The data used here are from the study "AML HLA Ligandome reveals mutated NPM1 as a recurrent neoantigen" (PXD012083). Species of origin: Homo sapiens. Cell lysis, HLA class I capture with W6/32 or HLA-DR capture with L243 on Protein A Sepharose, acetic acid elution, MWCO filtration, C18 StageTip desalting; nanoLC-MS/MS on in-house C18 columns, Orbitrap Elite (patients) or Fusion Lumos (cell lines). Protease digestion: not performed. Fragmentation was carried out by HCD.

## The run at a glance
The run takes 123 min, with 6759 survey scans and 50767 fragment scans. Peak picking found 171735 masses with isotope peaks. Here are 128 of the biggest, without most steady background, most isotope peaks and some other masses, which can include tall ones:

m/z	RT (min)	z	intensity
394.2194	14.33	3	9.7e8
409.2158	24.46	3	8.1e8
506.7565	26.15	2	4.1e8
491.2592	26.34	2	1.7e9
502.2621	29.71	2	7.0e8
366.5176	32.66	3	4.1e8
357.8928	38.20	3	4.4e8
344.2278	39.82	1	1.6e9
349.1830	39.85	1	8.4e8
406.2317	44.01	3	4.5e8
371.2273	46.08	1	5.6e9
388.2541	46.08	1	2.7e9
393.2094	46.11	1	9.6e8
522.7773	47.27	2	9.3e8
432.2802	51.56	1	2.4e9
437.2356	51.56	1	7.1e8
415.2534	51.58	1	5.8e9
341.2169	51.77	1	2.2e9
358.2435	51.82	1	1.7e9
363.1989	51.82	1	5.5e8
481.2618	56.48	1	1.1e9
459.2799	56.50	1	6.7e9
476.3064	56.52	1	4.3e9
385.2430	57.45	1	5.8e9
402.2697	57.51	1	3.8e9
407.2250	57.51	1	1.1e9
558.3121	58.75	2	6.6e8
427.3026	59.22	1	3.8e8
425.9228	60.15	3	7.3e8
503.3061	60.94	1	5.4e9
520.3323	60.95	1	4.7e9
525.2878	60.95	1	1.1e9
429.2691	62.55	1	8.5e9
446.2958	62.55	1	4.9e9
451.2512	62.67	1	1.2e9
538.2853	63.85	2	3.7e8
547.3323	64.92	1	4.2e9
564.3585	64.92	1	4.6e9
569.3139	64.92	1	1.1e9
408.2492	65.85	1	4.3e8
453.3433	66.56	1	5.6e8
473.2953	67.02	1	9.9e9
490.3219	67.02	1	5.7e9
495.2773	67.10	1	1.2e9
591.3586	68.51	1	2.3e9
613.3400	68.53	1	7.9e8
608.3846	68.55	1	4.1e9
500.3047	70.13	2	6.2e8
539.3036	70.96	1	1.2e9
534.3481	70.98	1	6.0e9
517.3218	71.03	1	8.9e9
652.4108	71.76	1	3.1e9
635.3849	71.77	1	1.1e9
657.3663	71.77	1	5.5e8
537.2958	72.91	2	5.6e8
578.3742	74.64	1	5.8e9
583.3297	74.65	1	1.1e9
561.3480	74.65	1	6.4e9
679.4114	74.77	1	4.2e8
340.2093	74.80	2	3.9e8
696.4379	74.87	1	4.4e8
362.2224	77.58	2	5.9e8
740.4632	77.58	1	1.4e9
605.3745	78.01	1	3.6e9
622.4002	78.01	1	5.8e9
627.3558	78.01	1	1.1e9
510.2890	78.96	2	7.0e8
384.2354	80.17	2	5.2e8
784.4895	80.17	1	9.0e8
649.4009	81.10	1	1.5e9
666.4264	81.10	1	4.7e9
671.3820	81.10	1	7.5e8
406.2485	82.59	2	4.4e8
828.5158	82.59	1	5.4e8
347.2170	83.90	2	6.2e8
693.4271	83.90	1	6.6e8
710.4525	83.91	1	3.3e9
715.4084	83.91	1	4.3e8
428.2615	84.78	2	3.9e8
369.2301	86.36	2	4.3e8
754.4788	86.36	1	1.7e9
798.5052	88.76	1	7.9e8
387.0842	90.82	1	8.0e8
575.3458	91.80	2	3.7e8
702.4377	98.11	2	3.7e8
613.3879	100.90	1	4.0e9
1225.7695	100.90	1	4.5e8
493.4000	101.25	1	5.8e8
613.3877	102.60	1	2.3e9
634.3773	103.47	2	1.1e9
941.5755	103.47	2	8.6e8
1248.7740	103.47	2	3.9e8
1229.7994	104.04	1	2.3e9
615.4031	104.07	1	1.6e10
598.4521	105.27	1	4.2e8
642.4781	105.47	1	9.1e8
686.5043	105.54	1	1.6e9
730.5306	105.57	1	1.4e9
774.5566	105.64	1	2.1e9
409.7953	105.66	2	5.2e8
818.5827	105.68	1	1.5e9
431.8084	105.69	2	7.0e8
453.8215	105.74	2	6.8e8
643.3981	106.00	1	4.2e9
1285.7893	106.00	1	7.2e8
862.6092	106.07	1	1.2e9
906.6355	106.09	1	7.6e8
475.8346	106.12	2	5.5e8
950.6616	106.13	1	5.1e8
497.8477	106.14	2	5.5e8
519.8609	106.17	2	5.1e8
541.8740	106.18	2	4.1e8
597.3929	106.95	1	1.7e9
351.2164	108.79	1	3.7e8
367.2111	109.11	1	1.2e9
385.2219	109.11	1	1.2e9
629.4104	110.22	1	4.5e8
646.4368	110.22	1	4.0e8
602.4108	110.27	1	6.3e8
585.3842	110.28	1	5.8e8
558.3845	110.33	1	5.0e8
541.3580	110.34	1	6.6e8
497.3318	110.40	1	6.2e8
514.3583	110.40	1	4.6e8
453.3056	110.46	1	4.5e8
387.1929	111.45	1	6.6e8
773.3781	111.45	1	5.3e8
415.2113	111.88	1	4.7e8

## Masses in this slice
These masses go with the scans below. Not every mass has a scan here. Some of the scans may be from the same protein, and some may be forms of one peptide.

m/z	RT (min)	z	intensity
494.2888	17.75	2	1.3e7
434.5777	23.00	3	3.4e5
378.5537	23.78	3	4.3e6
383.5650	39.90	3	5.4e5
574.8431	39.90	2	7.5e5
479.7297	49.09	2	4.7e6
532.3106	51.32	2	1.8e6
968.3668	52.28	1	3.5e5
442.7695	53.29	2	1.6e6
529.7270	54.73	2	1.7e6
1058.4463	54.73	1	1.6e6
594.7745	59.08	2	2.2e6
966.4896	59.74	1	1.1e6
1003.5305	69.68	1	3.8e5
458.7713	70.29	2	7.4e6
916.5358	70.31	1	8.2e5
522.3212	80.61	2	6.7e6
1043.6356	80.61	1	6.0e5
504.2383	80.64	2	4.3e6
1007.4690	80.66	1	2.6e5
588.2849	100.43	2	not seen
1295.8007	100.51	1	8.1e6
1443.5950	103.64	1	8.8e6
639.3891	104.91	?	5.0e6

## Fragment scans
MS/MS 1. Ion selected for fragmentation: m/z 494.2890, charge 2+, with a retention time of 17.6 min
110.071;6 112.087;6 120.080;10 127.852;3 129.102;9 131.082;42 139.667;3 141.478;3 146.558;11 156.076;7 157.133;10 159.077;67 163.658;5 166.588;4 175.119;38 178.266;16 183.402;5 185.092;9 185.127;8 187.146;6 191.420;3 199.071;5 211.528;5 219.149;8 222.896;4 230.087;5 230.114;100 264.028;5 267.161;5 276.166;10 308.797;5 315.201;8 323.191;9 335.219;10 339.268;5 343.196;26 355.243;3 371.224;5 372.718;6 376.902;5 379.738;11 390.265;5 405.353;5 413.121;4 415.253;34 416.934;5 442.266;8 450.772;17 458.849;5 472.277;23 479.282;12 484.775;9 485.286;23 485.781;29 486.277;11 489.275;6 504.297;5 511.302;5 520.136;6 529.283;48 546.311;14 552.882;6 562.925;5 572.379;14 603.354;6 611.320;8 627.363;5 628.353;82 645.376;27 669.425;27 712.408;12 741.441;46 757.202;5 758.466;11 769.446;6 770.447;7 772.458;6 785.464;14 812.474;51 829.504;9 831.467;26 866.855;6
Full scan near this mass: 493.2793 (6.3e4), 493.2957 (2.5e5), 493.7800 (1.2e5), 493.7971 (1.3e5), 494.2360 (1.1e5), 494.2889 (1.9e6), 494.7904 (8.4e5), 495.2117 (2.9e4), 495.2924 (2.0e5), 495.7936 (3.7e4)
Peptide call: GTALSNRIR [0.70]
Peaks accounted for: 112.09 [immonium R-NH3], 131.08 [a_2], 157.13 [int AL-CO], 159.08 [b_2], 175.12 [y_1], 185.13 [int AL], 230.11 [b_3], 315.20 [a_4], 323.19 [y_5^2+], 343.20 [b_4], 371.22 [y_6-NH3^2+], 379.74 [y_6^2+], 415.25 [y_7^2+], 485.29 [parent-H2O^2+], 485.78 [parent-NH3^2+], 627.36 [y_5-H2O], 628.35 [y_5-NH3], 645.38 [y_5], 741.44 [y_6-NH3], 758.47 [y_6], 812.47 [y_7-NH3], 829.50 [y_7]

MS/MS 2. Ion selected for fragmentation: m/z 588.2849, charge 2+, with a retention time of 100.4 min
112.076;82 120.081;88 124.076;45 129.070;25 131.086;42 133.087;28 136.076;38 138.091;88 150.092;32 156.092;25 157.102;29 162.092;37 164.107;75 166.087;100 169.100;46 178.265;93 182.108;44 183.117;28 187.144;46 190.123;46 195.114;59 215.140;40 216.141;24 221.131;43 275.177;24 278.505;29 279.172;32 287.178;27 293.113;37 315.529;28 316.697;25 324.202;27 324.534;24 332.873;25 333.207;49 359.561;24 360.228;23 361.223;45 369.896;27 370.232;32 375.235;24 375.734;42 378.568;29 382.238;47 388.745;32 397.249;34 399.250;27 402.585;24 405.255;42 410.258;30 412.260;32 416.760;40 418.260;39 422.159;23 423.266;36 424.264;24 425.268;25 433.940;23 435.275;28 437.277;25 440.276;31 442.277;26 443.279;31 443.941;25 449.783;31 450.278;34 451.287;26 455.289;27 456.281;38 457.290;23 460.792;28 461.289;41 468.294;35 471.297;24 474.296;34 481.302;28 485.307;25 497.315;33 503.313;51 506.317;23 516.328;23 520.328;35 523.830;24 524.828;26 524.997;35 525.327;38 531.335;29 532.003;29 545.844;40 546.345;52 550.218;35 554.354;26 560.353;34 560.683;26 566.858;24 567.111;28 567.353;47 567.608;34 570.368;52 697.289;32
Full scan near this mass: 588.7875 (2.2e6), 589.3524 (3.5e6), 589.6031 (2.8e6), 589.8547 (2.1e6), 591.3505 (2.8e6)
Peptide call: YEEQFVTLF [0.90]
Peaks accounted for: 120.08 [immonium F], 136.08 [immonium Y], 166.09 [y_1], 279.17 [y_2], 293.11 [b_2], 422.16 [b_3], 550.22 [b_4], 697.29 [b_5]

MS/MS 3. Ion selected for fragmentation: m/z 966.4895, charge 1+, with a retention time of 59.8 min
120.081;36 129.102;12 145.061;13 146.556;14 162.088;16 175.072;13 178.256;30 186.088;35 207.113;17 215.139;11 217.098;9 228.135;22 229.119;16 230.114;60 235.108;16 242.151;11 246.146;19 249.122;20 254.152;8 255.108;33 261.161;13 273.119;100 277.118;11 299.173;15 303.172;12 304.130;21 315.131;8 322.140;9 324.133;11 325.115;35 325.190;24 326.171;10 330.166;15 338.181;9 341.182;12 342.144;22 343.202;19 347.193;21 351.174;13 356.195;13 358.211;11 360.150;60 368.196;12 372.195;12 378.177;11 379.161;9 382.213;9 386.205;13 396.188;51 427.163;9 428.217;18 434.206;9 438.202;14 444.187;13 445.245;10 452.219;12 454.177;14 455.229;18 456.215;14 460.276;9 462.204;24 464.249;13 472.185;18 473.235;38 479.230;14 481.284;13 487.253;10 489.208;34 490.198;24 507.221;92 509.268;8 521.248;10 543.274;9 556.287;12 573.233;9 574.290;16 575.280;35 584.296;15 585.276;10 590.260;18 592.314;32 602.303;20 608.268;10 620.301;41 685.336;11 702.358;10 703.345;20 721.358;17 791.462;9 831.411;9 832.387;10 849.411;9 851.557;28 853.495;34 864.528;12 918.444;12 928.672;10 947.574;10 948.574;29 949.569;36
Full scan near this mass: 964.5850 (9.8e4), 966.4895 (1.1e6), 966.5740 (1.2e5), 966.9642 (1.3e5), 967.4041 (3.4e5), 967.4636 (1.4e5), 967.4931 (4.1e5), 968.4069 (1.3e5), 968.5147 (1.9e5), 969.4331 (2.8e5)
Peptide call: FSSGQITQV [0.99]
Peaks accounted for: 120.08 [immonium F], 207.11 [a_2], 228.14 [y_2-H2O], 235.11 [b_2], 246.15 [y_2], 255.11 [int SGQ-H2O], 273.12 [int SGQ], 299.17 [int GQI], 322.14 [b_3], 347.19 [y_3], 360.15 [int SSGQ], 379.16 [b_4], 386.21 [int SGQI], 460.28 [y_4], 489.21 [b_5-H2O], 490.20 [b_5-NH3], 507.22 [b_5], 592.31 [a_6], 620.30 [b_6], 703.35 [b_7-H2O], 721.36 [b_7], 832.39 [b_8-NH3], 849.41 [b_8]

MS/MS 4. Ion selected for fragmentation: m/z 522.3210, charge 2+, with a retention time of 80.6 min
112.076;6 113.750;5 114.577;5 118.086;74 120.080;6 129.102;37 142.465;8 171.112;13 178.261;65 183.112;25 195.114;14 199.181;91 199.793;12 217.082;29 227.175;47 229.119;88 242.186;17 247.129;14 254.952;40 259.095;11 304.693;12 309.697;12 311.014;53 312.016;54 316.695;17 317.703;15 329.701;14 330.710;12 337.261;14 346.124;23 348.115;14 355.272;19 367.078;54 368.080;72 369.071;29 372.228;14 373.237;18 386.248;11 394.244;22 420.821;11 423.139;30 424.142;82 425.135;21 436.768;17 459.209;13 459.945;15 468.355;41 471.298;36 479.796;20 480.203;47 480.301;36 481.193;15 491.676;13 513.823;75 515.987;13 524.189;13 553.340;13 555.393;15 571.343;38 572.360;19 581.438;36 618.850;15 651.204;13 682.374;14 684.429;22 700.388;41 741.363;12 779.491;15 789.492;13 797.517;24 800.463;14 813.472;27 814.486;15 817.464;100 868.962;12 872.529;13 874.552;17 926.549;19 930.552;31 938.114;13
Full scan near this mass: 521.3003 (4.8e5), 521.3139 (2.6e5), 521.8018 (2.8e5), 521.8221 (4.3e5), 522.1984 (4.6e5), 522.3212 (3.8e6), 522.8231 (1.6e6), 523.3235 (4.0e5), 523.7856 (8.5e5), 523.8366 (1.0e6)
Peptide call: ILKLLSEEV [0.99]
Peaks accounted for: 118.09 [y_1], 199.18 [a_2], 227.18 [b_2], 229.12 [y_2-H2O], 247.13 [y_2], 337.26 [b_3-H2O], 346.12 [int SEE], 355.27 [b_3], 459.21 [int LSEE], 468.36 [b_4], 581.44 [b_5], 797.52 [b_7], 817.46 [y_7], 926.55 [b_8], 930.55 [y_8]

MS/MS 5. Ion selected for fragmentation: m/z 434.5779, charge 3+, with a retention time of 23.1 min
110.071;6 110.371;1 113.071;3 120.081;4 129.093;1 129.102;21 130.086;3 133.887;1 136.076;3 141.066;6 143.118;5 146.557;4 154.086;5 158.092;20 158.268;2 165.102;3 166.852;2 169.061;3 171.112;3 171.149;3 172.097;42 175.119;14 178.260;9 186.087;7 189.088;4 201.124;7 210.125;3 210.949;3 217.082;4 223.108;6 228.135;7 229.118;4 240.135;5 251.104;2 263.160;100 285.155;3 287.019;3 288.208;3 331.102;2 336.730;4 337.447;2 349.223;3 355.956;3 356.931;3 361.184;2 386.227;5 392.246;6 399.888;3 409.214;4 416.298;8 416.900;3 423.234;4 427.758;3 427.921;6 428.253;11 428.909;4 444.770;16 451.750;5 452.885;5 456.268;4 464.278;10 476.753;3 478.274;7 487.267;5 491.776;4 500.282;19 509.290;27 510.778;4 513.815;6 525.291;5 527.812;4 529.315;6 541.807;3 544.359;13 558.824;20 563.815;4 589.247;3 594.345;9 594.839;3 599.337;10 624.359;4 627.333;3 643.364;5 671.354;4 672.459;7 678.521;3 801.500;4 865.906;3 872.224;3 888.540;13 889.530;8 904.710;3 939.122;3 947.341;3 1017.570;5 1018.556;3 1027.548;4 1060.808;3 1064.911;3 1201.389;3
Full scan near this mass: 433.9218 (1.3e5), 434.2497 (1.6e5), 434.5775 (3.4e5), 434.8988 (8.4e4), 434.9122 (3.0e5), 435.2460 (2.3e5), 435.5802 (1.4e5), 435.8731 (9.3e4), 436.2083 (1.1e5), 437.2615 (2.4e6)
Peptide call: NAVESEKQKLR [0.99]
Peaks accounted for: 158.09 [a_2], 169.06 [b_2-NH3], 175.12 [y_1], 186.09 [b_2], 285.16 [b_3], 288.21 [y_2], 336.73 [y_5^2+], 392.25 [y_6-H2O^2+], 416.30 [y_3], 428.91 [parent-NH3^3+], 444.77 [y_7^2+], 500.28 [y_8-H2O^2+], 509.29 [y_8^2+], 544.36 [y_4], 558.82 [y_9^2+], 594.35 [y_10^2+], 672.46 [y_5], 801.50 [y_6], 888.54 [y_7], 1017.57 [y_8]

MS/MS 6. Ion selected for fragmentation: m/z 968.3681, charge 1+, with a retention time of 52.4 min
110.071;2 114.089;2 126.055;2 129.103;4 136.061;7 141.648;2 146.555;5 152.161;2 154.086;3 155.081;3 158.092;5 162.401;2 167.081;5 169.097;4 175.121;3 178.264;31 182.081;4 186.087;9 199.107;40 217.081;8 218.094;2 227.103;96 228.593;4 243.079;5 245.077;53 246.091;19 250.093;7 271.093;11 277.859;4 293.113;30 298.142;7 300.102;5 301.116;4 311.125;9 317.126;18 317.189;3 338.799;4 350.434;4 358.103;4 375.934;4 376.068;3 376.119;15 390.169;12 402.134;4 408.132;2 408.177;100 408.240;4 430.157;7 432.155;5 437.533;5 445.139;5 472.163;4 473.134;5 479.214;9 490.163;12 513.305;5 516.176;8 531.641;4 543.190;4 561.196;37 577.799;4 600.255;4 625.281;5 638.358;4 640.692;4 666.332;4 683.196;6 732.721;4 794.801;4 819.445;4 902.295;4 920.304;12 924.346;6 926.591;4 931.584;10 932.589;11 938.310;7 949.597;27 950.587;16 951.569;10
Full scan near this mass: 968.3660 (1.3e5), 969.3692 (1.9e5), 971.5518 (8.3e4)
Peptide call: DEMNAPEY [0.99]
Peaks accounted for: 182.08 [y_1], 217.08 [a_2], 245.08 [b_2], 293.11 [y_2-H2O], 298.14 [int APE], 311.13 [y_2], 317.13 [int MNA], 376.12 [b_3], 390.17 [y_3-H2O], 408.18 [y_3], 473.13 [b_4-NH3], 479.21 [y_4], 490.16 [b_4], 543.19 [b_5-H2O], 561.20 [b_5]

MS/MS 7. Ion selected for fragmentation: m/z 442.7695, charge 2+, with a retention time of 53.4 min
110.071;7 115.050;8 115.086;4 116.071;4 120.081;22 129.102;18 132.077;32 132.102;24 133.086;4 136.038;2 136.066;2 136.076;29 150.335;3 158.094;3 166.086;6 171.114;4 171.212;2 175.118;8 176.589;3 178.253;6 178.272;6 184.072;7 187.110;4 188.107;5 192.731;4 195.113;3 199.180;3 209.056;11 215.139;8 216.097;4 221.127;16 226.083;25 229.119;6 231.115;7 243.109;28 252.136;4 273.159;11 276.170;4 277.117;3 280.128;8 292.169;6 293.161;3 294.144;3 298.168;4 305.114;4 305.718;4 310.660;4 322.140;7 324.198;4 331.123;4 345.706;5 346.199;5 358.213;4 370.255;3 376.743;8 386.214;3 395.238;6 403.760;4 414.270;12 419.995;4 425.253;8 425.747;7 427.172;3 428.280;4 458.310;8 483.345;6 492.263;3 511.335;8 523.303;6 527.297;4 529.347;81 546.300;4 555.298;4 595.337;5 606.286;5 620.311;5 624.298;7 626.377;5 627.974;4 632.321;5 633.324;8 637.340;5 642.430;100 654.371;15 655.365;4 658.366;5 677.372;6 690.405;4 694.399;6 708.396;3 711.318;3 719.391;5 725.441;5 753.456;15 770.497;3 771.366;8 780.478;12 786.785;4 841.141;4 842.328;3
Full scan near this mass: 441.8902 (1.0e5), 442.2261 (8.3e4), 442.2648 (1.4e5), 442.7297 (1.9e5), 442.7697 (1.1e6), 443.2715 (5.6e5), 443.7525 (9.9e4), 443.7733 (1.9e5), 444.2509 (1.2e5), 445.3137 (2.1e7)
Peptide call: NQLARAVL [0.98]
Peaks accounted for: 132.10 [y_1], 226.08 [b_2-NH3], 243.11 [b_2], 292.17 [b_5^2+], 458.31 [y_4], 529.35 [y_5], 626.38 [a_6], 637.34 [b_6-NH3], 642.43 [y_6], 654.37 [b_6], 753.46 [y_7-NH3], 770.50 [y_7]

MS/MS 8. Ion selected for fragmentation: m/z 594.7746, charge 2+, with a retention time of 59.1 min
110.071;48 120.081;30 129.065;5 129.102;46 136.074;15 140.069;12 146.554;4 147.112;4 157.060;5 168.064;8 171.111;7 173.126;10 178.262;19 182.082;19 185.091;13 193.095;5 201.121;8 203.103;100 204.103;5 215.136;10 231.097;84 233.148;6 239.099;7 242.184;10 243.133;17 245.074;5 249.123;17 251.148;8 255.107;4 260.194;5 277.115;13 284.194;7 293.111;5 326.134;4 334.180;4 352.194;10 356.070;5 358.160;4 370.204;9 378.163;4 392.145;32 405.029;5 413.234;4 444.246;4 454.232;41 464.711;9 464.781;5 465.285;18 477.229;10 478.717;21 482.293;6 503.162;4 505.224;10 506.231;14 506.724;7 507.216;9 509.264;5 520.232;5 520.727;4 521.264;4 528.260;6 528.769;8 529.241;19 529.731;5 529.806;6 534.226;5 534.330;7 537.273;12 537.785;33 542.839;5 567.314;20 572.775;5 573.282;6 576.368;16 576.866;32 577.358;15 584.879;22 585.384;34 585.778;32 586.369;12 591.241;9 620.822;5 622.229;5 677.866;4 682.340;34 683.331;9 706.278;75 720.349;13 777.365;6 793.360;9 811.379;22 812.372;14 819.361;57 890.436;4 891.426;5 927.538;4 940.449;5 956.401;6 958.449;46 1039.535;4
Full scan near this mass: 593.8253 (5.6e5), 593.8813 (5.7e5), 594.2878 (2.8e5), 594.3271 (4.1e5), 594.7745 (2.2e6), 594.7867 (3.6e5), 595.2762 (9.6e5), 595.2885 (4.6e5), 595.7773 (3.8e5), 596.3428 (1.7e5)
Peptide call: TEFEDIKSGY [0.99]
Peaks accounted for: 120.08 [immonium F], 136.07 [immonium Y], 182.08 [y_1], 203.10 [a_2], 231.10 [b_2], 239.10 [y_2], 326.13 [y_3], 358.16 [int EDI], 378.16 [b_3], 392.15 [int FED], 444.25 [int DIKS], 454.23 [y_4], 507.22 [b_4], 567.31 [y_5], 585.78 [parent-H2O^2+], 622.23 [b_5], 682.34 [y_6], 793.36 [y_7-H2O], 811.38 [y_7], 940.45 [y_8-H2O], 958.45 [y_8]

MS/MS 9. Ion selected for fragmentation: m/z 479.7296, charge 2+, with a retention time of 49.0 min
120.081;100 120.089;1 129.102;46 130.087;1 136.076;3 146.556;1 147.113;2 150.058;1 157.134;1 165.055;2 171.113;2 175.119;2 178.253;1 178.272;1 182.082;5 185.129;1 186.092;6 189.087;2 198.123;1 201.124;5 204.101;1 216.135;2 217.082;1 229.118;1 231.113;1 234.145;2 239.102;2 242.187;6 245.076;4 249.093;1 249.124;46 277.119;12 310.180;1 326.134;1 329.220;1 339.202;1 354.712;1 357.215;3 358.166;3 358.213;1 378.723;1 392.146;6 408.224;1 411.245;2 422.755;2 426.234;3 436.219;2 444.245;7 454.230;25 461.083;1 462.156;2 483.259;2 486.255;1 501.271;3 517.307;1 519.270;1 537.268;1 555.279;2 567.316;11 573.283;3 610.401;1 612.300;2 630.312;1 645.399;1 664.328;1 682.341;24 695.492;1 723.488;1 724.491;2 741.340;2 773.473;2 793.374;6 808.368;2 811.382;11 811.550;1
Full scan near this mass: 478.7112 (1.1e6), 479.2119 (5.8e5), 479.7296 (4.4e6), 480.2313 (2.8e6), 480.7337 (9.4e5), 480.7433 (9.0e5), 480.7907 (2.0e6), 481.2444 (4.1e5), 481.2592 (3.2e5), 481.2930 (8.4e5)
Relative to scan 8, this peptide measures about 230.09 Da lighter. The peaks in common include that scan's y_1, y_2, y_3, y_4, y_5, y_6 and y_7. Shifted by that mass: scan 8's b_4 to 277.12 (b_2 here), b_5 to 392.15 (b_3 here).
Peptide call: FEDIKSGY [0.99]
Peaks accounted for: 120.08 [immonium F], 136.08 [immonium Y], 182.08 [y_1], 198.12 [int KS-H2O], 201.12 [int DI-CO], 216.14 [int KS], 217.08 [int ED-CO], 229.12 [int DI], 239.10 [y_2], 242.19 [int IK], 245.08 [int ED], 249.12 [a_2], 277.12 [b_2], 326.13 [y_3], 329.22 [int IKS], 357.22 [int DIK], 392.15 [b_3], 436.22 [y_4-H2O], 444.25 [int DIKS], 454.23 [y_4], 486.26 [int EDIK], 567.32 [y_5], 664.33 [y_6-H2O], 682.34 [y_6], 793.37 [y_7-H2O], 811.38 [y_7]

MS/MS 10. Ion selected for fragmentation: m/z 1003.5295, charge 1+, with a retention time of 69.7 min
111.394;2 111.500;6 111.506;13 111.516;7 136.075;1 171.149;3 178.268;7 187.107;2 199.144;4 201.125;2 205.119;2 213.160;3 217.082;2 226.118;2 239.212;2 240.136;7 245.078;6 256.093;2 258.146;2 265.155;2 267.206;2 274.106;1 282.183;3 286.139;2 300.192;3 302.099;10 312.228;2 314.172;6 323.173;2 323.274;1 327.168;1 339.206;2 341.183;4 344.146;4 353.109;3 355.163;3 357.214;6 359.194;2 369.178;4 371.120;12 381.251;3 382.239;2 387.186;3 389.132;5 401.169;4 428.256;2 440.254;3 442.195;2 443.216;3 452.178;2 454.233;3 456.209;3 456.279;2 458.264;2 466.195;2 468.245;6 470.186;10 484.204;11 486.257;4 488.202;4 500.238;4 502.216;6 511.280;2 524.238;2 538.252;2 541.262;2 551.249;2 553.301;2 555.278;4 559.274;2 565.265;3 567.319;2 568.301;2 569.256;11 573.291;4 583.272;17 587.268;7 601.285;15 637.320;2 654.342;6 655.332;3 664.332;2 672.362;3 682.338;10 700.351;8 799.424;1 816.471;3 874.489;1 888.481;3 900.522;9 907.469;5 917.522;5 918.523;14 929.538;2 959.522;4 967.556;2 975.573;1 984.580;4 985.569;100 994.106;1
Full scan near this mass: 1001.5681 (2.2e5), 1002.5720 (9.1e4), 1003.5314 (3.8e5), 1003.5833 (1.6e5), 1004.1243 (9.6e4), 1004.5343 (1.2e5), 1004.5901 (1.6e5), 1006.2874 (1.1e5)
Peptide call: VVDEGSLVSV [0.90]
Peaks accounted for: 171.15 [a_2], 187.11 [y_2-H2O], 199.14 [b_2], 205.12 [y_2], 314.17 [b_3], 443.22 [b_4], 500.24 [b_5], 559.27 [a_6], 569.26 [b_6-H2O], 587.27 [b_6], 672.36 [y_7-H2O], 682.34 [b_7-H2O], 700.35 [b_7], 799.42 [b_8]

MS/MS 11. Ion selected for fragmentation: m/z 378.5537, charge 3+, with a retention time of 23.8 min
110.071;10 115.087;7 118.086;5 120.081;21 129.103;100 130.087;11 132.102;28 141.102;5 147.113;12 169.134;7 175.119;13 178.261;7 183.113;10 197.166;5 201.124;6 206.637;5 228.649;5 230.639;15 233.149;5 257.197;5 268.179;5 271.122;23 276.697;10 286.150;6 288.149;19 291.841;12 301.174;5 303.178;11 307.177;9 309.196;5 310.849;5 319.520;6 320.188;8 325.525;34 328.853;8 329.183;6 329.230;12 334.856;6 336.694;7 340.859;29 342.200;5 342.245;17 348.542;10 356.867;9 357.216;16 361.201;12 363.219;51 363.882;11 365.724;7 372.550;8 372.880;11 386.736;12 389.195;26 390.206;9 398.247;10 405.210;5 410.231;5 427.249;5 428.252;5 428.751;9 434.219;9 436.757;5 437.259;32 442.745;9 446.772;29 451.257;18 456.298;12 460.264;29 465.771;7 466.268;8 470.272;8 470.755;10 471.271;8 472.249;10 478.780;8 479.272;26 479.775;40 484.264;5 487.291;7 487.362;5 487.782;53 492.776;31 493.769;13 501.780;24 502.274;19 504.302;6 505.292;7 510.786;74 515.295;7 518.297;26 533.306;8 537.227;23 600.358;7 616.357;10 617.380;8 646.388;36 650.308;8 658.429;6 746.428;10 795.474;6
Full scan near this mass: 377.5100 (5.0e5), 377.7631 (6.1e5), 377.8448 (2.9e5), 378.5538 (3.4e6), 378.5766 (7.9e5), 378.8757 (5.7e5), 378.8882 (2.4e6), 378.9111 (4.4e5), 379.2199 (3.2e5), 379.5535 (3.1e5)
Peptide call: MRTVKRETL [0.99]
Peaks accounted for: 132.10 [y_1], 233.15 [y_2], 271.12 [b_2-NH3], 288.15 [b_2], 361.20 [a_3], 372.55 [parent-H2O^3+], 372.88 [parent-NH3^3+], 386.74 [b_6^2+], 389.20 [b_3], 442.75 [b_7-NH3^2+], 451.26 [b_7^2+], 492.78 [b_8-H2O^2+], 501.78 [b_8^2+], 515.30 [int KRET], 518.30 [y_4], 616.36 [b_5], 646.39 [y_5]

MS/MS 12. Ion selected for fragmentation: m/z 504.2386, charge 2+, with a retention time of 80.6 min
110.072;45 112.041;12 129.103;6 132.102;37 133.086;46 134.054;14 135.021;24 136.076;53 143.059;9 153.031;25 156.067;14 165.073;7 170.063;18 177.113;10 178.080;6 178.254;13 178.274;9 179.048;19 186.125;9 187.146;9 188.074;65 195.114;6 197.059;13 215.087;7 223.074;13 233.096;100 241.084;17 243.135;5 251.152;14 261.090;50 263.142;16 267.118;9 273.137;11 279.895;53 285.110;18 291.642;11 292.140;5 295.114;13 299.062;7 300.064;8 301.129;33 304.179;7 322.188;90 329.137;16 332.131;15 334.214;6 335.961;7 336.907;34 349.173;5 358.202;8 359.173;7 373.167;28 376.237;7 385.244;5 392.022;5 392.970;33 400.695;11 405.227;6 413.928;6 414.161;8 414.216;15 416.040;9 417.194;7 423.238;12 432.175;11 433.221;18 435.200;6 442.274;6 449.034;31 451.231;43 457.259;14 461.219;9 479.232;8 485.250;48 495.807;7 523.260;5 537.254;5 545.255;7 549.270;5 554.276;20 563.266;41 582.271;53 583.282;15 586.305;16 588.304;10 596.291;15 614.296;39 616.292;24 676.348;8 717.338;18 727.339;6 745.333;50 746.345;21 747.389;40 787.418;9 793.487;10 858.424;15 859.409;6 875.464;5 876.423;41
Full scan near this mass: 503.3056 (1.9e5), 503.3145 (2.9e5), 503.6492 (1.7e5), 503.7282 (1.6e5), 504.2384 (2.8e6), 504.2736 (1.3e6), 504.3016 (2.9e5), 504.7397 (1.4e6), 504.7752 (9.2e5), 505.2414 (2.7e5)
Peptide call: MEALHYML [0.99]
Peaks accounted for: 110.07 [immonium H], 132.10 [y_1], 136.08 [immonium Y], 233.10 [a_2], 261.09 [b_2], 263.14 [y_2], 291.64 [b_5^2+], 322.19 [int ALH], 332.13 [b_3], 373.17 [b_6^2+], 414.22 [int LHY], 451.23 [int EALH], 485.25 [int ALHY], 545.26 [y_4-H2O], 554.28 [a_5], 563.27 [y_4], 582.27 [b_5], 676.35 [y_5], 717.34 [a_6], 745.33 [b_6], 747.39 [y_6], 858.42 [y_7-H2O], 876.42 [y_7]

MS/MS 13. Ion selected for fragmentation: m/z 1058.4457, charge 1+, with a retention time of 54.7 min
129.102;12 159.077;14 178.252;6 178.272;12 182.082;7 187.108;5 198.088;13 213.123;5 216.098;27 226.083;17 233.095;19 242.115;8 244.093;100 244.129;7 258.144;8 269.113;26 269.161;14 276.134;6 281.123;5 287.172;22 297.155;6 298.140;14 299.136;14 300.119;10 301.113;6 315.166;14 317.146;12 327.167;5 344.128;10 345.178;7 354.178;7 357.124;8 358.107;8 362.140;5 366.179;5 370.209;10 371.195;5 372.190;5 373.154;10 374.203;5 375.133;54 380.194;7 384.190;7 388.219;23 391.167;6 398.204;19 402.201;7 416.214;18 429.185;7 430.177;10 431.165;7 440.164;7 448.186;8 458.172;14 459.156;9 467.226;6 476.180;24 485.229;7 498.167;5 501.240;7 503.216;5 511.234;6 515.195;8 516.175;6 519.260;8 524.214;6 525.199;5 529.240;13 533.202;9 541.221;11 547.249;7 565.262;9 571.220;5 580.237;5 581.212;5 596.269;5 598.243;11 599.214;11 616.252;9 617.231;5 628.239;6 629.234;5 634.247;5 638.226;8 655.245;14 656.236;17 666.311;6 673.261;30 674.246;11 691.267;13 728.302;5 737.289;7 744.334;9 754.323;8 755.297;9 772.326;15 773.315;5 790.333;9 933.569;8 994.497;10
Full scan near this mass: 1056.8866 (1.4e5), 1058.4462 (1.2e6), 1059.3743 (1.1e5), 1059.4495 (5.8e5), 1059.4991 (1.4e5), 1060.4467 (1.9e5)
Peptide call: NEMTGTGVSY [0.99]
Peaks accounted for: 182.08 [y_1], 216.10 [a_2], 244.09 [b_2], 244.13 [int GVS], 258.14 [int TGV], 269.11 [y_2], 315.17 [int GTGV], 317.15 [int TGTG], 344.13 [int EMT-H2O], 345.18 [int TGVS], 362.14 [int EMT], 375.13 [b_3], 391.17 [int MTGT], 448.19 [a_4], 476.18 [b_4], 515.20 [b_5-H2O], 516.18 [b_5-NH3], 533.20 [b_5], 565.26 [y_6-H2O], 634.25 [b_6], 666.31 [y_7-H2O], 673.26 [b_7-H2O], 674.25 [b_7-NH3], 691.27 [b_7], 772.33 [b_8-H2O], 773.32 [b_8-NH3], 790.33 [b_8]

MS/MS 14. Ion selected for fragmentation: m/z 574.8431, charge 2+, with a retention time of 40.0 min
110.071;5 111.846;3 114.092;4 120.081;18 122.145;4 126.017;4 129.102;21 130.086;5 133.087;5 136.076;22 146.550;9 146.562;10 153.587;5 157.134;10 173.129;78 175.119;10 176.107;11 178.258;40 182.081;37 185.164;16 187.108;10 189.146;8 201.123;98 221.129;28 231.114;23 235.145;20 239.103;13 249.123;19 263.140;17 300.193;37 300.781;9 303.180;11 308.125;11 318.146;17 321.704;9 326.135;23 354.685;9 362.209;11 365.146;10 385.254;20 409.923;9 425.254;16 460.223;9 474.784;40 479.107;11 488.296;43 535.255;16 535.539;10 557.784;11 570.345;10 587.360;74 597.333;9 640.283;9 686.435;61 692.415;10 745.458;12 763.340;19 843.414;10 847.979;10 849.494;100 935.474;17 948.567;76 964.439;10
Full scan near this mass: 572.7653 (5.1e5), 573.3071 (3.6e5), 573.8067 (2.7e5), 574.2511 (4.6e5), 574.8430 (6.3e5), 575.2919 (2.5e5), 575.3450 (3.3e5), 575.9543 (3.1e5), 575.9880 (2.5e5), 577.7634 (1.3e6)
Peptide call: TVVYVVGKAGR [0.99]
Peaks accounted for: 136.08 [immonium Y], 173.13 [a_2], 175.12 [y_1], 201.12 [b_2], 235.15 [int VY-CO], 263.14 [int VY], 300.19 [b_3], 303.18 [y_3], 362.21 [int VVY], 425.25 [y_8^2+], 474.78 [y_9^2+], 488.30 [y_5], 570.35 [y_6-NH3], 587.36 [y_6], 686.44 [y_7], 849.49 [y_8], 948.57 [y_9]

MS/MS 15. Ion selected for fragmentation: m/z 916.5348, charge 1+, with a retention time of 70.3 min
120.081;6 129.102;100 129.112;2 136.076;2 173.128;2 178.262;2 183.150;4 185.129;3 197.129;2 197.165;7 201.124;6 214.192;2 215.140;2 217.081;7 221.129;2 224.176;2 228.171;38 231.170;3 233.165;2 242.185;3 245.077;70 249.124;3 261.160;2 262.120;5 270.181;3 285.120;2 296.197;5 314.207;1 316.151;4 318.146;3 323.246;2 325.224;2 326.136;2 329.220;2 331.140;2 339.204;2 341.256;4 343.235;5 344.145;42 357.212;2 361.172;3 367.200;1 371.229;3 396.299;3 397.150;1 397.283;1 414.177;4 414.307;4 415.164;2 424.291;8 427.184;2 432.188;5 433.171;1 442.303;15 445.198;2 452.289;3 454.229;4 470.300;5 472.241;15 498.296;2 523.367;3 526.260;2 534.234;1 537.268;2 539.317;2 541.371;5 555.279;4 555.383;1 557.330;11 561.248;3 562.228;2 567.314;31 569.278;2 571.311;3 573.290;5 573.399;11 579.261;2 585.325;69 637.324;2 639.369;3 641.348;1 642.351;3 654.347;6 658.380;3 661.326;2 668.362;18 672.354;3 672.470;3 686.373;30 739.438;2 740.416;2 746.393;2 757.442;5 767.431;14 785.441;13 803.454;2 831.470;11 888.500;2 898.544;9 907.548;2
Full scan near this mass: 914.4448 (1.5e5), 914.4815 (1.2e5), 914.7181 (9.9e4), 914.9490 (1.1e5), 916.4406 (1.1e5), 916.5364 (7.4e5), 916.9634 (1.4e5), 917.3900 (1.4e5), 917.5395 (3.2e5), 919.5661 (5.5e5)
Peptide call: DEVKITVI [0.98]
Peaks accounted for: 173.13 [int TV-CO], 197.13 [int IT-H2O], 201.12 [int TV], 214.19 [int KI-CO], 215.14 [int IT], 217.08 [a_2], 228.17 [int VK], 231.17 [y_2], 242.19 [int KI], 245.08 [b_2], 314.21 [y_3-H2O], 316.15 [a_3], 325.22 [int KIT-H2O], 339.20 [int EVK-H2O], 341.26 [int VKI], 343.24 [int KIT], 344.15 [b_3], 357.21 [int EVK], 442.30 [int VKIT], 454.23 [b_4-H2O], 470.30 [int EVKI], 472.24 [b_4], 555.38 [y_5-H2O], 557.33 [a_5], 567.31 [b_5-H2O], 573.40 [y_5], 585.33 [b_5], 658.38 [a_6], 668.36 [b_6-H2O], 672.47 [y_6], 686.37 [b_6], 757.44 [a_7], 767.43 [b_7-H2O], 785.44 [b_7]

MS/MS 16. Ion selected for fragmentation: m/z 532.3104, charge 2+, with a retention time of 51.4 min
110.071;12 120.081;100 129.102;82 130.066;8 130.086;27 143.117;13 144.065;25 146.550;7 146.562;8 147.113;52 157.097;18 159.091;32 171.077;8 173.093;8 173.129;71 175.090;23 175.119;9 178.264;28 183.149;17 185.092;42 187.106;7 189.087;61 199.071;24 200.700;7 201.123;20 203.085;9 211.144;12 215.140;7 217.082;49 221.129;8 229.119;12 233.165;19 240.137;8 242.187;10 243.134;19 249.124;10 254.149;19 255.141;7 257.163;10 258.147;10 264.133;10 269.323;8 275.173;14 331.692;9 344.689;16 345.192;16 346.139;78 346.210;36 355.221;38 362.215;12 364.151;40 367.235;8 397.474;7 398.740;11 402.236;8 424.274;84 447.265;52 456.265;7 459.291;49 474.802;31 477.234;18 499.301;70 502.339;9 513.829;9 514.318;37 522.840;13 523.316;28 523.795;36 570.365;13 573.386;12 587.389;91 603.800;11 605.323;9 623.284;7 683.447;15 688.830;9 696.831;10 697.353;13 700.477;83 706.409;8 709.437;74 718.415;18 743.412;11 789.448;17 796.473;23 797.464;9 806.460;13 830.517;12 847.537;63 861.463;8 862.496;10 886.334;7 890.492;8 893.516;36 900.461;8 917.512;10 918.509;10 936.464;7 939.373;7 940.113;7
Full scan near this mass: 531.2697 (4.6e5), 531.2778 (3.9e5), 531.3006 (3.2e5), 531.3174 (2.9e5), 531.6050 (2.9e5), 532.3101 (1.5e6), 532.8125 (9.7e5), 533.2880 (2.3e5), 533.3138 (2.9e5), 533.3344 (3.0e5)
Peptide call: DTFIKIAQK [0.99]
Peaks accounted for: 120.08 [immonium F], 129.10 [y_1-H2O], 130.09 [y_1-NH3], 147.11 [y_1], 189.09 [a_2], 199.07 [b_2-H2O], 217.08 [b_2], 221.13 [int TF-CO], 242.19 [int IK], 249.12 [int TF], 257.16 [y_2-H2O], 258.15 [y_2-NH3], 275.17 [y_2], 346.14 [b_3-H2O], 346.21 [y_3], 364.15 [b_3], 424.27 [y_7^2+], 459.29 [y_4], 474.80 [y_8^2+], 477.23 [b_4], 502.34 [int FIKI], 523.32 [parent-H2O^2+], 523.80 [parent-NH3^2+], 570.37 [y_5-NH3], 587.39 [y_5], 605.32 [b_5], 683.45 [y_6-NH3], 700.48 [y_6], 718.42 [b_6], 789.45 [b_7], 830.52 [y_7-NH3], 847.54 [y_7], 917.51 [b_8], 918.51 [b_8 iso1]

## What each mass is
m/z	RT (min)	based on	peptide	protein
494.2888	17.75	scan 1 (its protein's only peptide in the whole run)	GTALSNRIR (uncertain)	NFASC, if the peptide is right (rests on one peptide)
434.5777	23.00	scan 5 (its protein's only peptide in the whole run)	NAVESEKQKLR	KLC1 (rests on one peptide)
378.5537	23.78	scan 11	MRTVKRETL	XPO1
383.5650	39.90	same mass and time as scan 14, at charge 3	TVVYVVGKAGR	HELB
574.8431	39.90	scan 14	TVVYVVGKAGR	HELB
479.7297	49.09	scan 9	FEDIKSGY	SET (or a close relative)
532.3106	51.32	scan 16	DTFIKIAQK	XPO1
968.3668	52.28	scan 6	DEMNAPEY	CEP162
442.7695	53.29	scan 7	NQLARAVL	SETX
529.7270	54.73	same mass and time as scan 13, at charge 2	NEMTGTGVSY	CEP162
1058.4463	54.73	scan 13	NEMTGTGVSY	CEP162
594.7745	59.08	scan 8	TEFEDIKSGY	SET (or a close relative)
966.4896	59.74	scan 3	FSSGQITQV	XPO1
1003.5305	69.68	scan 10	VVDEGSLVSV	HELB
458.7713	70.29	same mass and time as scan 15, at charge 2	DEVKITVI	GOLGA2
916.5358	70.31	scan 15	DEVKITVI	GOLGA2
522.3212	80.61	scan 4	ILKLLSEEV	XPO1
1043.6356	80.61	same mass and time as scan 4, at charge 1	ILKLLSEEV	XPO1
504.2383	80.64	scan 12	MEALHYML	XPO1
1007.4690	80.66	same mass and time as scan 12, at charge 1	MEALHYML	XPO1
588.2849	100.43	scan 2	YEEQFVTLF	XPO1
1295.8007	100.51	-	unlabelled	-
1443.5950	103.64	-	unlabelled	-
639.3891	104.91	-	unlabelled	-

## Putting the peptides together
- Scans 2, 3, 4, 11, 12 and 16: 6 peptides of Exportin-1 (XPO1, O14980). These scans cover residues 170-178, 181-189, 279-287, 348-355, 586-594 and 748-756 of its 1071 residues.
- Scans 6 and 13: 2 peptides of Centrosomal protein of 162 kDa (CEP162, Q5TB80). These scans cover residues 273-282 and 1396-1403 of its 1403 residues.
- Scans 8 and 9: 2 peptides of Protein SET (SET, Q01105). These scans cover residues 126-135 of its 290 residues. Each could also come from a close relative.
- Scans 10 and 14: 2 peptides of DNA helicase B (HELB, Q8NG08). These scans cover residues 588-597 and 896-906 of its 1087 residues.